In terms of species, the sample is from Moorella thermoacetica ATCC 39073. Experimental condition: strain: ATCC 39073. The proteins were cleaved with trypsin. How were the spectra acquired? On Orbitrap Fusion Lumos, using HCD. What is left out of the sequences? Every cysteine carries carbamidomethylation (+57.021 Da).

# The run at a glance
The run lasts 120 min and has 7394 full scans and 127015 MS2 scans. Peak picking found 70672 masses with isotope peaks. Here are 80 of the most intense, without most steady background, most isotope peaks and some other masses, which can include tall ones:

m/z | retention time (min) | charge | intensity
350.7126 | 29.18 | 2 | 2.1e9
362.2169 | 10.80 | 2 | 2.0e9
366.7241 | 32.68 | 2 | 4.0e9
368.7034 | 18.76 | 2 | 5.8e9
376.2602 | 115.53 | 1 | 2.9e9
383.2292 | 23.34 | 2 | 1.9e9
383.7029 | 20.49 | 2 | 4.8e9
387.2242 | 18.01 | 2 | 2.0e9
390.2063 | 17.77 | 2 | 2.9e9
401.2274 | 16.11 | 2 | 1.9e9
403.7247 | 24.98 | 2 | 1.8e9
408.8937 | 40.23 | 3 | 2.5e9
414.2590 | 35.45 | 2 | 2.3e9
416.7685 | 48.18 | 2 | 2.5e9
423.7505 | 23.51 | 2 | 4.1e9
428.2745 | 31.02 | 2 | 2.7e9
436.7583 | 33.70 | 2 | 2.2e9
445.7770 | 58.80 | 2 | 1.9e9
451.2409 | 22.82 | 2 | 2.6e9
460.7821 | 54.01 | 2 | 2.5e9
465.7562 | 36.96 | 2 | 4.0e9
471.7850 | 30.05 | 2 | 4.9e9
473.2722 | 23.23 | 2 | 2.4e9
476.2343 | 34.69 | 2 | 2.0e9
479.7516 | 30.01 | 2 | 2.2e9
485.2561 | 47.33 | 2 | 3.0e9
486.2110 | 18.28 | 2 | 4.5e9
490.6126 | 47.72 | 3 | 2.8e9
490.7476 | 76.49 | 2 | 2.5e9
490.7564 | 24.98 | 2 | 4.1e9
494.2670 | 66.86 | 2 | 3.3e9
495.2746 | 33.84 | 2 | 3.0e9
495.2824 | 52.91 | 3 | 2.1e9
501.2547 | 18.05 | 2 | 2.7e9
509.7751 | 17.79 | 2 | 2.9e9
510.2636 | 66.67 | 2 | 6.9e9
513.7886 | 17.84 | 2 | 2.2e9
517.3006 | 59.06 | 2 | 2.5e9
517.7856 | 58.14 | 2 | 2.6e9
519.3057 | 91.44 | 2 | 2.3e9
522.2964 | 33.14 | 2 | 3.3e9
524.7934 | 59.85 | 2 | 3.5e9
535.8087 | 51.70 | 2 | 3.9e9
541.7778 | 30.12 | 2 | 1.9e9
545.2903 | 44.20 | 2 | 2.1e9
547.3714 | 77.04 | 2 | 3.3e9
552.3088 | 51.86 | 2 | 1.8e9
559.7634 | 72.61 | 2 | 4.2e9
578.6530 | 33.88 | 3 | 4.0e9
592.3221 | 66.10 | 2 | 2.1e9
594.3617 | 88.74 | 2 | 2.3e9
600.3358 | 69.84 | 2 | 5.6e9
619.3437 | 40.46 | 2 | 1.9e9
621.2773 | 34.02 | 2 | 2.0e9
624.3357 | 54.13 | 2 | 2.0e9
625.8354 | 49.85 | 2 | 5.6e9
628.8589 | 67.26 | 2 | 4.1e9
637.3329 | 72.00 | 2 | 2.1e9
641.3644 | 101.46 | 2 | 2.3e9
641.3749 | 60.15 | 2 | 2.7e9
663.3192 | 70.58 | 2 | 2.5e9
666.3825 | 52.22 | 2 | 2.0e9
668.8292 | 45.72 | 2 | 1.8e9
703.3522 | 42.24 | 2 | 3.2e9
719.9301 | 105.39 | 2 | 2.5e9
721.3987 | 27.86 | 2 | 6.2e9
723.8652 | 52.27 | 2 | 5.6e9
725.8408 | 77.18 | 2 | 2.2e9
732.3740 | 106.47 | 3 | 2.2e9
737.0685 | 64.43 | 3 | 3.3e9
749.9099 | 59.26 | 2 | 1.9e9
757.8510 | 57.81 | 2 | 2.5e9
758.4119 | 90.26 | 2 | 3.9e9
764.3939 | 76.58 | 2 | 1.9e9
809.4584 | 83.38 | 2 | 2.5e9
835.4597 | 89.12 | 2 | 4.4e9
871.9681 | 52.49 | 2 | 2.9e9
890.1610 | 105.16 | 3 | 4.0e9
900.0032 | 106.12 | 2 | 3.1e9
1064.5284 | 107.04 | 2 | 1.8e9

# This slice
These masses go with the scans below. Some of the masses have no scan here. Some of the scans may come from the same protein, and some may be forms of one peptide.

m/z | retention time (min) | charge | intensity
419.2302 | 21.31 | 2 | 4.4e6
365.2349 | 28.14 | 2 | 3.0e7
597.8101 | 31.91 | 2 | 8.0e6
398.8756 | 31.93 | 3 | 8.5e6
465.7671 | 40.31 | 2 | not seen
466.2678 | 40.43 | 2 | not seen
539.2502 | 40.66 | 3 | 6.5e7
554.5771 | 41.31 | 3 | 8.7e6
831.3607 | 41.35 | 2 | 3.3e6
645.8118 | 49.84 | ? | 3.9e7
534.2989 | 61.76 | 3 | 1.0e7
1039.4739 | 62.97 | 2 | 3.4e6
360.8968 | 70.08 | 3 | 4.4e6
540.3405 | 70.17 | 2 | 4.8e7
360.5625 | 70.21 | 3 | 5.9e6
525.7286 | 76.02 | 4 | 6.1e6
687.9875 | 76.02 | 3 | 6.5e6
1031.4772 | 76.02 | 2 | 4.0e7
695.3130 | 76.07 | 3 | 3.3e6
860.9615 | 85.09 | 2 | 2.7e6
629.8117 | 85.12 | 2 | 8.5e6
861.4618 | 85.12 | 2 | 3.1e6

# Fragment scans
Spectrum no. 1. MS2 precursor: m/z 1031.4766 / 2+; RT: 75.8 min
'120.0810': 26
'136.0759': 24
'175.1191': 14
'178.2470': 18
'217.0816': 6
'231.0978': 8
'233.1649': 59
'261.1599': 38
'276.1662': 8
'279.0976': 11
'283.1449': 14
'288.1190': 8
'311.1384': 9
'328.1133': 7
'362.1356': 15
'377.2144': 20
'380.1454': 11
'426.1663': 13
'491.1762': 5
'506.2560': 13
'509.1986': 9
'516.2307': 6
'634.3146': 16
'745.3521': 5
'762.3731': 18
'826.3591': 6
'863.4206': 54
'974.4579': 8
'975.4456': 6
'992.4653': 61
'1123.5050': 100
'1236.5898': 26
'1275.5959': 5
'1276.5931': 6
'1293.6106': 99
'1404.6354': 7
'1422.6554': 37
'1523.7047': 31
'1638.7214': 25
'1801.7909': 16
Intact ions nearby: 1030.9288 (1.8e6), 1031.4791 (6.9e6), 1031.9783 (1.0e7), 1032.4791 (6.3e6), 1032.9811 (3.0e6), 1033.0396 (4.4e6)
Top candidate: IFYDTEGLMETQQETTR
Confidence: very strong
Source protein: Histone deacetylase superfamily (Moth_0989, Q2RJT5)
Peak annotations: 120.0810 = F immonium | 136.0759 = Y immonium | 175.1191 = y1 | 217.0816 = int DT | 231.0978 = int TE | 233.1649 = a2 | 261.1599 = b2 | 276.1662 = y2 | 279.0976 = int YD | 283.1449 = int FY-28 | 288.1190 = int TEG | 311.1384 = int FY | 362.1356 = int MET | 377.2144 = y3 | 380.1454 = int YDT | 426.1663 = int FYD | 506.2560 = y4 | 634.3146 = y5 | 745.3521 = y6-17 | 762.3731 = y6 | 826.3591 = b7 | 863.4206 = y7 | 974.4579 = y8-18 | 975.4456 = y8-17 | 992.4653 = y8 | 1123.5050 = y9 | 1236.5898 = y10 | 1275.5959 = y11-18 | 1276.5931 = y11-17 | 1293.6106 = y11 | 1404.6354 = y12-18 | 1422.6554 = y12 | 1523.7047 = y13 | 1638.7214 = y14 | 1801.7909 = y15

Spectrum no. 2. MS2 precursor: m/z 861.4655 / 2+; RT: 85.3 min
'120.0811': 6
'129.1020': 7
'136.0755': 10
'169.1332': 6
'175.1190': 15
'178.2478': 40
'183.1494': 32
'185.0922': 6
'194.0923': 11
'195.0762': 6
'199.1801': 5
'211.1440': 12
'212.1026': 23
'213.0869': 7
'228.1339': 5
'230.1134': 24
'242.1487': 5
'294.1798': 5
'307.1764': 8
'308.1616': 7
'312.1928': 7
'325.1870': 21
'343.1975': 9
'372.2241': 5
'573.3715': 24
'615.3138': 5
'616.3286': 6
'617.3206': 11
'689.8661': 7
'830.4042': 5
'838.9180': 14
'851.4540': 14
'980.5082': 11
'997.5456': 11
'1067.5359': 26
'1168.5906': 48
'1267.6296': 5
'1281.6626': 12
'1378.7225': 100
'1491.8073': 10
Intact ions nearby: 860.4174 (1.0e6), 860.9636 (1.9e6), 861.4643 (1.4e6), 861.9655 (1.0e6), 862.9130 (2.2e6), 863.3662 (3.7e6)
Top candidate: QTLPITSEYDIITAR with an M+1 precursor
Confidence: very strong
Source protein: Putative anti-sigma regulatory factor (Serine/threonine protein kinase) (Moth_1473, Q2RIF6)
Peak annotations: 136.0755 = Y immonium | 175.1190 = y1 | 183.1494 = int LP-28 | 211.1440 = int LP | 212.1026 = b2-18 | 213.0869 = b2-17 | 230.1134 = b2 | 294.1798 = int TLP-18 | 312.1928 = int TLP | 325.1870 = b3-18 | 343.1975 = b3 | 573.3715 = y5 | 689.8661 = y12(2+) | 851.4540 = y7 | 980.5082 = y8 | 1067.5359 = y9 | 1168.5906 = y10 | 1281.6626 = y11 | 1378.7225 = y12 | 1491.8073 = y13

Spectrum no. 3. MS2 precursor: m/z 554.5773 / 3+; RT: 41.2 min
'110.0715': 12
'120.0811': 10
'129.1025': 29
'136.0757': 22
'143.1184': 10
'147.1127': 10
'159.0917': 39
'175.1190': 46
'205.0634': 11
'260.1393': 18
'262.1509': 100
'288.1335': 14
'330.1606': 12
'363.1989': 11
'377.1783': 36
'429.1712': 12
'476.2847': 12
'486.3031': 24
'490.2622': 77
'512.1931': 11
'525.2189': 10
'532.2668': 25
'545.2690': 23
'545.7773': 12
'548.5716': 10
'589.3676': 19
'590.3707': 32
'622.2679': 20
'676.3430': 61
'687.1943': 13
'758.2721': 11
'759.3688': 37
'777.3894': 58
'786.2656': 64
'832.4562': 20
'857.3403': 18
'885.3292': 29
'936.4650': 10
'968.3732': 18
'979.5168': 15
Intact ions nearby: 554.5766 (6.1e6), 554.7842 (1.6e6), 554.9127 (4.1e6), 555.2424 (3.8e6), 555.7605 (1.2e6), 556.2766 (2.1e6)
Top candidate: VCHDCGGVTWIDSR
Confidence: very strong
Source protein: Histone deacetylase superfamily (Moth_0989, Q2RJT5)
Peak annotations: 110.0715 = H immonium | 159.0917 = W immonium | 175.1190 = y1 | 260.1393 = int TW-28 | 262.1509 = y2 | 288.1335 = int TW | 330.1606 = y5-17(2+) | 377.1783 = y3 | 490.2622 = y4 | 512.1931 = b4 | 548.5716 = p-18(3+) | 676.3430 = y5 | 758.2721 = a7 | 777.3894 = y6 | 786.2656 = b7 | 857.3403 = a8 | 885.3292 = b8 | 968.3732 = b9-18

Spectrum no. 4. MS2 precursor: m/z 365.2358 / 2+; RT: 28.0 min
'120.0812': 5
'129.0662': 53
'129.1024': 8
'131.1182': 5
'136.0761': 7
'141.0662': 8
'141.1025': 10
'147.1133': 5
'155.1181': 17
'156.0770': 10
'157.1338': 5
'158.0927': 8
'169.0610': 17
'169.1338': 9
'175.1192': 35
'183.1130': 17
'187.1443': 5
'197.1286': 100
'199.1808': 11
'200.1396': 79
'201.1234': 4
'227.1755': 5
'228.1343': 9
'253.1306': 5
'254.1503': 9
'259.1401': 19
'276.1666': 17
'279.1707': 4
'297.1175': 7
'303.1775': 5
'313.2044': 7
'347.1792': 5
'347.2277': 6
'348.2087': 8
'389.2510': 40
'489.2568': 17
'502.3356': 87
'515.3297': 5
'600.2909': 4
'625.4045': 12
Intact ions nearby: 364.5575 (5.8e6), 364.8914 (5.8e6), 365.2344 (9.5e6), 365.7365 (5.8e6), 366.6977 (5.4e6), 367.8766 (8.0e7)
Top candidate: GVAIITR
Confidence: moderate
Peak annotations: 129.1024 = a2 | 158.0927 = y1-17 | 175.1192 = y1 | 199.1808 = int II-28 | 200.1396 = a3 | 227.1755 = int II | 228.1343 = b3 | 259.1401 = y2-17 | 276.1666 = y2 | 389.2510 = y3 | 502.3356 = y4

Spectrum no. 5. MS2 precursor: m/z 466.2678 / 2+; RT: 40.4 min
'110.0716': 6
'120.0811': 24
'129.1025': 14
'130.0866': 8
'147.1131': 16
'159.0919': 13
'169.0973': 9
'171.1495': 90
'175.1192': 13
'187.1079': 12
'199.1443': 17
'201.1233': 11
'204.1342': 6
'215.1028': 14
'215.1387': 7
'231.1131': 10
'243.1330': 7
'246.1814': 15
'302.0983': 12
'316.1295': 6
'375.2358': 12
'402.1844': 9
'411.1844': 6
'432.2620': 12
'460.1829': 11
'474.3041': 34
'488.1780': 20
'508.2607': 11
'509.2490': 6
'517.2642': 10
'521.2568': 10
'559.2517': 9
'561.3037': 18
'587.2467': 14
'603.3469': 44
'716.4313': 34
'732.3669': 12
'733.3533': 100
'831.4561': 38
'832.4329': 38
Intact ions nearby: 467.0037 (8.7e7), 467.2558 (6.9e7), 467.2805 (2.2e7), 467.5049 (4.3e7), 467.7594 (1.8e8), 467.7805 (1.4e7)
Top candidate: VDIEVVTR with an M+1 precursor
Confidence: very strong
Source protein: Putative anti-sigma regulatory factor (Serine/threonine protein kinase) (Moth_1473, Q2RIF6)
Peak annotations: 175.1192 = y1 | 187.1079 = a2 | 215.1028 = b2 | 375.2358 = y3 | 474.3041 = y4 | 603.3469 = y5 | 716.4313 = y6 | 831.4561 = y7

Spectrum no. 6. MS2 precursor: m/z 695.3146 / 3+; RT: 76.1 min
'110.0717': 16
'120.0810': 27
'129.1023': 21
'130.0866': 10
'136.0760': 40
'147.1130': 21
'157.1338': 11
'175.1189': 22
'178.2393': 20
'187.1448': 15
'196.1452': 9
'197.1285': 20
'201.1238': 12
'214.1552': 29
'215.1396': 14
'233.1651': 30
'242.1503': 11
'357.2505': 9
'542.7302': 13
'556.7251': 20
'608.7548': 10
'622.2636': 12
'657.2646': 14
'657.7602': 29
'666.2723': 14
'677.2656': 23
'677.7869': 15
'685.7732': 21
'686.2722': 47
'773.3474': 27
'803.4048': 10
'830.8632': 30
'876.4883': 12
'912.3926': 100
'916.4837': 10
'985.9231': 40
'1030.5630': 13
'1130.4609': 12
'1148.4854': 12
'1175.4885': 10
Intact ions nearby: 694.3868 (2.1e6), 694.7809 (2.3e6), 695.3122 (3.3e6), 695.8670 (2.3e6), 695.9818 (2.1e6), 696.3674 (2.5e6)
Top candidate: not identified

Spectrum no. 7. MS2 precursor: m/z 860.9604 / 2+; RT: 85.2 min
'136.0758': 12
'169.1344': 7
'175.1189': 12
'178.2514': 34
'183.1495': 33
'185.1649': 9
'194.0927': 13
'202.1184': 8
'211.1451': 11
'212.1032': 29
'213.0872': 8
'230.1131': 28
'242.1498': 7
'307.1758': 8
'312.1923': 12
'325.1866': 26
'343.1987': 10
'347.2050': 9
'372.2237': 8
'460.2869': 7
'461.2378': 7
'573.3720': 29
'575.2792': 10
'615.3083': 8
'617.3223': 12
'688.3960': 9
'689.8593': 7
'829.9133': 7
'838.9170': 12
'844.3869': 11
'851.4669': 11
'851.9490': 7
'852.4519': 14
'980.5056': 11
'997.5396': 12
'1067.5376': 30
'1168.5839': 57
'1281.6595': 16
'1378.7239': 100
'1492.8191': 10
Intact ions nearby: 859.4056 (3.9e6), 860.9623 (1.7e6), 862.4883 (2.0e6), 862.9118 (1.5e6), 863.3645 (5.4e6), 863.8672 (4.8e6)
Top candidate: QTLPITSEYDIITAR
Confidence: very strong
Source protein: Putative anti-sigma regulatory factor (Serine/threonine protein kinase) (Moth_1473, Q2RIF6)
Peak annotations: 136.0758 = Y immonium | 175.1189 = y1 | 183.1495 = int LP-28 | 202.1184 = a2 | 211.1451 = int LP | 212.1032 = b2-18 | 213.0872 = b2-17 | 230.1131 = b2 | 312.1923 = int TLP | 325.1866 = b3-18 | 343.1987 = b3 | 347.2050 = y3 | 460.2869 = y4 | 573.3720 = y5 | 688.3960 = y6 | 689.8593 = y12(2+) | 851.4669 = y7 | 851.9490 = p-18(2+) | 852.4519 = p-17(2+) | 980.5056 = y8 | 1067.5376 = y9 | 1168.5839 = y10 | 1281.6595 = y11 | 1378.7239 = y12

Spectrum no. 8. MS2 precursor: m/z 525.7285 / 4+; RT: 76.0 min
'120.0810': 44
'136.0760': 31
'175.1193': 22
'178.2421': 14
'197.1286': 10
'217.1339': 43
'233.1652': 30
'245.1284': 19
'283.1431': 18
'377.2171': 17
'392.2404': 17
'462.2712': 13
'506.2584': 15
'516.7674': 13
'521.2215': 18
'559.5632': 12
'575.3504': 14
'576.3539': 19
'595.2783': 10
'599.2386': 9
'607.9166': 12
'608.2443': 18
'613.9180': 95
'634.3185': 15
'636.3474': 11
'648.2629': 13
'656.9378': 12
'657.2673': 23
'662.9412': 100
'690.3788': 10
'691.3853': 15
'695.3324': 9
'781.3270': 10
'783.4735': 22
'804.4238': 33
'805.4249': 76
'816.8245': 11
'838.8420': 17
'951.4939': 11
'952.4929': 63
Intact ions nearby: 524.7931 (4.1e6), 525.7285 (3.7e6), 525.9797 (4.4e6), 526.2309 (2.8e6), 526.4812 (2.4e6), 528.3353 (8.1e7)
Top candidate: IFYDTEGLMETQQETTR + a calcium ion in place of two protons (+37.947 Da) (site open)
Confidence: weak
Source protein: Histone deacetylase superfamily (Moth_0989, Q2RJT5), if the peptide is right
Peak annotations: 120.0810 = F immonium | 136.0760 = Y immonium | 175.1193 = y1 | 233.1652 = a2 | 377.2171 = y3 | 506.2584 = y4 | 521.2215 = p-18(4+) | 634.3185 = y5 | 781.3270 = y13(2+) | 838.8420 = y14(2+)

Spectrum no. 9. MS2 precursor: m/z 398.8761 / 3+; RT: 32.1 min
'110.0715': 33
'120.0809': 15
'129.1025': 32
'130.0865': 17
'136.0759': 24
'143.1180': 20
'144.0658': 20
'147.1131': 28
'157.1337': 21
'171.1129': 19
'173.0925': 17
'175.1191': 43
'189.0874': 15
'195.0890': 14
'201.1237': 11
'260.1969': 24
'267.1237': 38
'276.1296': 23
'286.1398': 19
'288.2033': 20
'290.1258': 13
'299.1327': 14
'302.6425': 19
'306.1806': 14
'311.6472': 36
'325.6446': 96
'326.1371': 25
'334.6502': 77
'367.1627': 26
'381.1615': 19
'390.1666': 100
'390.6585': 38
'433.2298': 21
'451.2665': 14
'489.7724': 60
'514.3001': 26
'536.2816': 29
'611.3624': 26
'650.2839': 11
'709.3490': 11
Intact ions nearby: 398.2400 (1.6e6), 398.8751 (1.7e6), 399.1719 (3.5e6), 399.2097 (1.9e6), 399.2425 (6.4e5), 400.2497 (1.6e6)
Top candidate: DTLREEYIR
Confidence: very strong
Source protein: Histone deacetylase superfamily (Moth_0989, Q2RJT5)
Peak annotations: 136.0759 = Y immonium | 175.1191 = y1 | 189.0874 = a2 | 288.2033 = y2 | 433.2298 = y6(2+) | 451.2665 = y3 | 489.7724 = y7(2+) | 709.3490 = y5

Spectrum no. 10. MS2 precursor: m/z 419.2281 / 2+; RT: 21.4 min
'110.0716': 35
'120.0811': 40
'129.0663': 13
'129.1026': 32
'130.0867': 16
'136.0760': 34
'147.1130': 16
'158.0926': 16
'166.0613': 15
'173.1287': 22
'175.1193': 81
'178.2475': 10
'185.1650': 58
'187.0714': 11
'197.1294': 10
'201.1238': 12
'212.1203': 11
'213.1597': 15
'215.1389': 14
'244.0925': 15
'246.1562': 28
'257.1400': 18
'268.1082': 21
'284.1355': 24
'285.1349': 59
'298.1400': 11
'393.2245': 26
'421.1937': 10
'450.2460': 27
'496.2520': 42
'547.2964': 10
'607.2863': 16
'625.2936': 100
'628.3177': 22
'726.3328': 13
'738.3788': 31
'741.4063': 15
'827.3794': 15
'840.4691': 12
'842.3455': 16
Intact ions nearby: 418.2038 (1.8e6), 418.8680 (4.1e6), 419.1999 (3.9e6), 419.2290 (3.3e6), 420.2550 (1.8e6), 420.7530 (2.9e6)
Top candidate: VSEYIAR
Confidence: strong
Source protein: Histone deacetylase superfamily (Moth_0989, Q2RJT5)
Peak annotations: 136.0760 = Y immonium | 158.0926 = y1-17 | 175.1193 = y1 | 246.1562 = y2 | 298.1400 = b3-18 | 738.3788 = y6

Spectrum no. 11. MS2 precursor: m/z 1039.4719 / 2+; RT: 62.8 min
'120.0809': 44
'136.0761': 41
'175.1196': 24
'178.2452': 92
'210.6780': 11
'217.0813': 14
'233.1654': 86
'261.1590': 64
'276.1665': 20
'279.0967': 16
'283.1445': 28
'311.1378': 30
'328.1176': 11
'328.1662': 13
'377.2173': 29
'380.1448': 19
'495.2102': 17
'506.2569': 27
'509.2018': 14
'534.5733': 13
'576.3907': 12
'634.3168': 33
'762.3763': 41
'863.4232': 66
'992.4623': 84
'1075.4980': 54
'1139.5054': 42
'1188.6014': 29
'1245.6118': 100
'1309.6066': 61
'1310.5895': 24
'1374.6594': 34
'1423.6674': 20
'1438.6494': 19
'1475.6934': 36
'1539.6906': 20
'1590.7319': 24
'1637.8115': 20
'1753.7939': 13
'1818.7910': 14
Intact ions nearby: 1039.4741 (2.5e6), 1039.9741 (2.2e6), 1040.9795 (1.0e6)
Compared with scan 1, the neutral mass is about 15.99 Da heavier. Recurring here: that scan's y1, y2, y3, y4, y5, y6, y7 and y8. Moved by the same mass: scan 1's y9 to 1139.5054, y11 to 1309.6066, y12 to 1438.6494, y13 to 1539.6906.
Top candidate: IFYDTEGLM(+15.99)ETQQETTR
Confidence: very strong
Source protein: Histone deacetylase superfamily (Moth_0989, Q2RJT5)
Peak annotations: 120.0809 = F immonium | 136.0761 = Y immonium | 175.1196 = y1 | 217.0813 = int DT | 233.1654 = a2 | 261.1590 = b2 | 276.1665 = y2 | 279.0967 = int YD | 283.1445 = int FY-28 | 311.1378 = int FY | 377.2173 = y3 | 380.1448 = int YDT | 506.2569 = y4 | 634.3168 = y5 | 762.3763 = y6 | 863.4232 = y7 | 992.4623 = y8 | 1075.4980 = y9-64 | 1139.5054 = y9 | 1245.6118 = y11-64 | 1309.6066 = y11 | 1374.6594 = y12-64 | 1438.6494 = y12 | 1475.6934 = y13-64 | 1539.6906 = y13 | 1590.7319 = y14-64 | 1753.7939 = y15-64

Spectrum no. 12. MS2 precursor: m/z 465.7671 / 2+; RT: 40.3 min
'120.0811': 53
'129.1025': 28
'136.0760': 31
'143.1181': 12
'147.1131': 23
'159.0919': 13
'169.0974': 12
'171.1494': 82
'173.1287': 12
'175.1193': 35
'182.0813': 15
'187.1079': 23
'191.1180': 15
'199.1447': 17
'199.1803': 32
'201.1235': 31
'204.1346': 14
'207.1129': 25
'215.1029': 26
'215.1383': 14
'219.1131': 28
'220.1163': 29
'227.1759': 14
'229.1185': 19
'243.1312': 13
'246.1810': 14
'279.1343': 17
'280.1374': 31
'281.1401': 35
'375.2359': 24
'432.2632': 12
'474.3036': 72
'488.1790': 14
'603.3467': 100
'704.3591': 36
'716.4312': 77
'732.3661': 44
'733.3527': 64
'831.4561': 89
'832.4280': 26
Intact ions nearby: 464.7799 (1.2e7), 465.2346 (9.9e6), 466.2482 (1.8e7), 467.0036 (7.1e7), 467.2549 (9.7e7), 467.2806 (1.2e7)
Top candidate: VDIEVVTR
Confidence: very strong
Source protein: Putative anti-sigma regulatory factor (Serine/threonine protein kinase) (Moth_1473, Q2RIF6)
Peak annotations: 175.1193 = y1 | 187.1079 = a2 | 215.1029 = b2 | 375.2359 = y3 | 474.3036 = y4 | 603.3467 = y5 | 716.4312 = y6 | 831.4561 = y7

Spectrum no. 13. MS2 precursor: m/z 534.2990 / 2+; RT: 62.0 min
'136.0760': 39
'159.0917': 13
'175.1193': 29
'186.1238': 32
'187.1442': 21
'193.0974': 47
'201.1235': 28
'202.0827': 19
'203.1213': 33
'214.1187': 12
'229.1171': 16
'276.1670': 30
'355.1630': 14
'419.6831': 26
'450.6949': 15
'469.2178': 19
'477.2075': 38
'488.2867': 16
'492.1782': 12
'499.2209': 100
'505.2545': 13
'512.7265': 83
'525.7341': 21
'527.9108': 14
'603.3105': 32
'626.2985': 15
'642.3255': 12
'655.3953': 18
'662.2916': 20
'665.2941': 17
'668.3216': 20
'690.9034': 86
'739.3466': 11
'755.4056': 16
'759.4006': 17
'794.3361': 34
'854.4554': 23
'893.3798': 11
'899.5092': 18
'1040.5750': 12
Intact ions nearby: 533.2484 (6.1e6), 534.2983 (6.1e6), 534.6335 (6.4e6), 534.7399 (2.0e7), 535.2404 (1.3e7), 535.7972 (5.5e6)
Top candidate: NVVLYAGFGK
Confidence: strong
Source protein: Putative anti-sigma regulatory factor (Serine/threonine protein kinase) (Moth_1473, Q2RIF6)
Peak annotations: 136.0760 = Y immonium | 186.1238 = a2 | 214.1187 = b2 | 642.3255 = y6 | 755.4056 = y7
Probable co-eluting peptide: GYALRPALGVDELAR, 3+, precursor 534.30. Ions: 175.1193 = y1 | 603.3105 = y5 | 759.4006 = y7 | 899.5092 = b9 | 1040.5750 = y10

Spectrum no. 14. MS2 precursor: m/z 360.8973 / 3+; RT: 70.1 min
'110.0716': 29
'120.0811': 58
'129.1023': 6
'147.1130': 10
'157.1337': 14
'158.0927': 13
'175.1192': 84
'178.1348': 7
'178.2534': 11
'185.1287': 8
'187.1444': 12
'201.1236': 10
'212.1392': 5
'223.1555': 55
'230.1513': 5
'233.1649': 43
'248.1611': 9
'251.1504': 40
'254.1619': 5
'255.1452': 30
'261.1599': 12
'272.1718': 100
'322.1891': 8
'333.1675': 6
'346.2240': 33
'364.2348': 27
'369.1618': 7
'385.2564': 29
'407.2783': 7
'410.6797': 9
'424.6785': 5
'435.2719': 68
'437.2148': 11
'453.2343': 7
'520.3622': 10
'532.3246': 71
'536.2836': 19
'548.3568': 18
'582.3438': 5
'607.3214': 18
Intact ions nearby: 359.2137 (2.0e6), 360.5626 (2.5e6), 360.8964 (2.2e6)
Top candidate: HILAIFIPR with an M+1 precursor
Confidence: very strong
Source protein: Histone deacetylase superfamily (Moth_0989, Q2RJT5)
Peak annotations: 110.0716 = H immonium | 120.0811 = F immonium | 157.1337 = int LA-28 | 158.0927 = y1-17 | 175.1192 = y1 | 185.1287 = int LA | 223.1555 = a2 | 233.1649 = int IF-28 | 251.1504 = b2 | 254.1619 = y2-18 | 255.1452 = y2-17 | 261.1599 = int IF | 272.1718 = y2 | 346.2240 = b3-18 | 364.2348 = b3 | 385.2564 = y3 | 407.2783 = a4 | 435.2719 = b4 | 520.3622 = a5 | 532.3246 = y4 | 548.3568 = b5

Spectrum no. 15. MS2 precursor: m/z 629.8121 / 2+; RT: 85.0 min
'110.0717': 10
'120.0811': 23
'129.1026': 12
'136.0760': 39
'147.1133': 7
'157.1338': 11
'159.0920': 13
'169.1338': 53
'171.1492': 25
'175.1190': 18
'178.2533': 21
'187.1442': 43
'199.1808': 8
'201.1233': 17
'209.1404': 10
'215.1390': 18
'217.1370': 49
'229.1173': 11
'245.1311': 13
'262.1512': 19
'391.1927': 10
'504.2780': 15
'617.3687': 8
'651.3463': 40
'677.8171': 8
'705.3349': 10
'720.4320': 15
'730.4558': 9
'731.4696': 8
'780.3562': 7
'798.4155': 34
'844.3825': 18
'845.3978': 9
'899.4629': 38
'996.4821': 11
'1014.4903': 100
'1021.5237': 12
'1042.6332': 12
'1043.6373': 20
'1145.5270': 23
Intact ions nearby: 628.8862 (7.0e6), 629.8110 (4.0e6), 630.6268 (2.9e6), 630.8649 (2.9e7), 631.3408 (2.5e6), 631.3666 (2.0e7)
Top candidate: LMDTFFIESR
Confidence: very strong
Source protein: Putative anti-sigma regulatory factor (Serine/threonine protein kinase) (Moth_1473, Q2RIF6)
Peak annotations: 120.0811 = F immonium | 175.1190 = y1 | 217.1370 = a2 | 245.1311 = b2 | 262.1512 = y2 | 391.1927 = y3 | 504.2780 = y4 | 651.3463 = y5 | 798.4155 = y6 | 899.4629 = y7 | 996.4821 = y8-18 | 1014.4903 = y8 | 1145.5270 = y9

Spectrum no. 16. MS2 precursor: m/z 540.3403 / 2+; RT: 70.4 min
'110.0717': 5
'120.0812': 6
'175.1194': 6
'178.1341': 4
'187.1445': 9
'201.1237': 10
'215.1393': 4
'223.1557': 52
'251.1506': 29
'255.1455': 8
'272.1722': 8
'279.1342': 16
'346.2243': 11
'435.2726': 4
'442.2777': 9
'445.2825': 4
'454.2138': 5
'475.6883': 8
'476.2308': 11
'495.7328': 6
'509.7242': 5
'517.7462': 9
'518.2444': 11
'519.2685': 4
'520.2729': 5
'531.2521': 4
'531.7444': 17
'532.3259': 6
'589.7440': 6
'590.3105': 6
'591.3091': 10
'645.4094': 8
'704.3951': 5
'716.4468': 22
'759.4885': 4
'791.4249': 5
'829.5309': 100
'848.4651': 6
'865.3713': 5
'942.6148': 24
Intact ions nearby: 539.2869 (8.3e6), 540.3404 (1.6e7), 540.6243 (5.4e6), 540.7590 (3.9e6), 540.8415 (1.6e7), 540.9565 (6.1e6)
Top candidate: HILAIFIPR
Confidence: very strong
Source protein: Histone deacetylase superfamily (Moth_0989, Q2RJT5)
Peak annotations: 110.0717 = H immonium | 120.0812 = F immonium | 175.1194 = y1 | 223.1557 = a2 | 251.1506 = b2 | 255.1455 = y2-17 | 272.1722 = y2 | 346.2243 = b3-18 | 435.2726 = b4 | 445.2825 = int LAIF | 532.3259 = y4 | 645.4094 = y5 | 716.4468 = y6 | 829.5309 = y7 | 942.6148 = y8

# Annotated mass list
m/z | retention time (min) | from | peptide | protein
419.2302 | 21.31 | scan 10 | VSEYIAR | Histone deacetylase superfamily (Q2RJT5)
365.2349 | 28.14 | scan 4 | GVAIITR (uncertain) | -
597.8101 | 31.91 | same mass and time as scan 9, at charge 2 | DTLREEYIR | Histone deacetylase superfamily (Q2RJT5)
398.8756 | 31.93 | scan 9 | DTLREEYIR | Histone deacetylase superfamily (Q2RJT5)
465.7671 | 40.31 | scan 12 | VDIEVVTR | Putative anti-sigma regulatory factor (Serine/threonine protein kinase) (Q2RIF6)
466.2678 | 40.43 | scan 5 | VDIEVVTR with an M+1 precursor | Putative anti-sigma regulatory factor (Serine/threonine protein kinase) (Q2RIF6)
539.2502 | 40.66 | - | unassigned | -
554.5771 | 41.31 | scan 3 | VCHDCGGVTWIDSR | Histone deacetylase superfamily (Q2RJT5)
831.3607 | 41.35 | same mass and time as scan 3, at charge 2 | VCHDCGGVTWIDSR | Histone deacetylase superfamily (Q2RJT5)
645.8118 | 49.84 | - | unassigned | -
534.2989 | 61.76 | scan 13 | NVVLYAGFGK | Putative anti-sigma regulatory factor (Serine/threonine protein kinase) (Q2RIF6)
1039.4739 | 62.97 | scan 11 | IFYDTEGLM(+15.99)ETQQETTR | Histone deacetylase superfamily (Q2RJT5)
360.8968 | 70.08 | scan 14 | HILAIFIPR with an M+1 precursor | Histone deacetylase superfamily (Q2RJT5)
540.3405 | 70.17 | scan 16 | HILAIFIPR | Histone deacetylase superfamily (Q2RJT5)
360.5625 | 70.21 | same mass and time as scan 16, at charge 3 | HILAIFIPR | Histone deacetylase superfamily (Q2RJT5)
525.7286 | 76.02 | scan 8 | IFYDTEGLMETQQETTR, carrying a calcium ion in place of two protons (+37.947 Da) at an undetermined site (only a guess) | Histone deacetylase superfamily (Q2RJT5), if the peptide is right
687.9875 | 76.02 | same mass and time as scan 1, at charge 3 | IFYDTEGLMETQQETTR | Histone deacetylase superfamily (Q2RJT5)
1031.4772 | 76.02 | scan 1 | IFYDTEGLMETQQETTR | Histone deacetylase superfamily (Q2RJT5)
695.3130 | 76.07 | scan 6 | unassigned | -
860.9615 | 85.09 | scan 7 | QTLPITSEYDIITAR | Putative anti-sigma regulatory factor (Serine/threonine protein kinase) (Q2RIF6)
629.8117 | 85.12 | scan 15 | LMDTFFIESR | Putative anti-sigma regulatory factor (Serine/threonine protein kinase) (Q2RIF6)
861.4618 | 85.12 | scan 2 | QTLPITSEYDIITAR with an M+1 precursor | Putative anti-sigma regulatory factor (Serine/threonine protein kinase) (Q2RIF6)

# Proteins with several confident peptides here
- Scans 1, 3, 9, 10, 11, 14 and 16: 5 peptides of Histone deacetylase superfamily (Moth_0989, Q2RJT5). These scans cover residues 316-322, 335-343, 354-384 and 390-398 of its 437 residues. Scan 8 may belong here too.
- Scans 2, 5, 7, 12, 13 and 15: 4 peptides of Putative anti-sigma regulatory factor (Serine/threonine protein kinase) (Moth_1473, Q2RIF6). These scans cover residues 5-19, 49-66 and 110-119 of its 135 residues.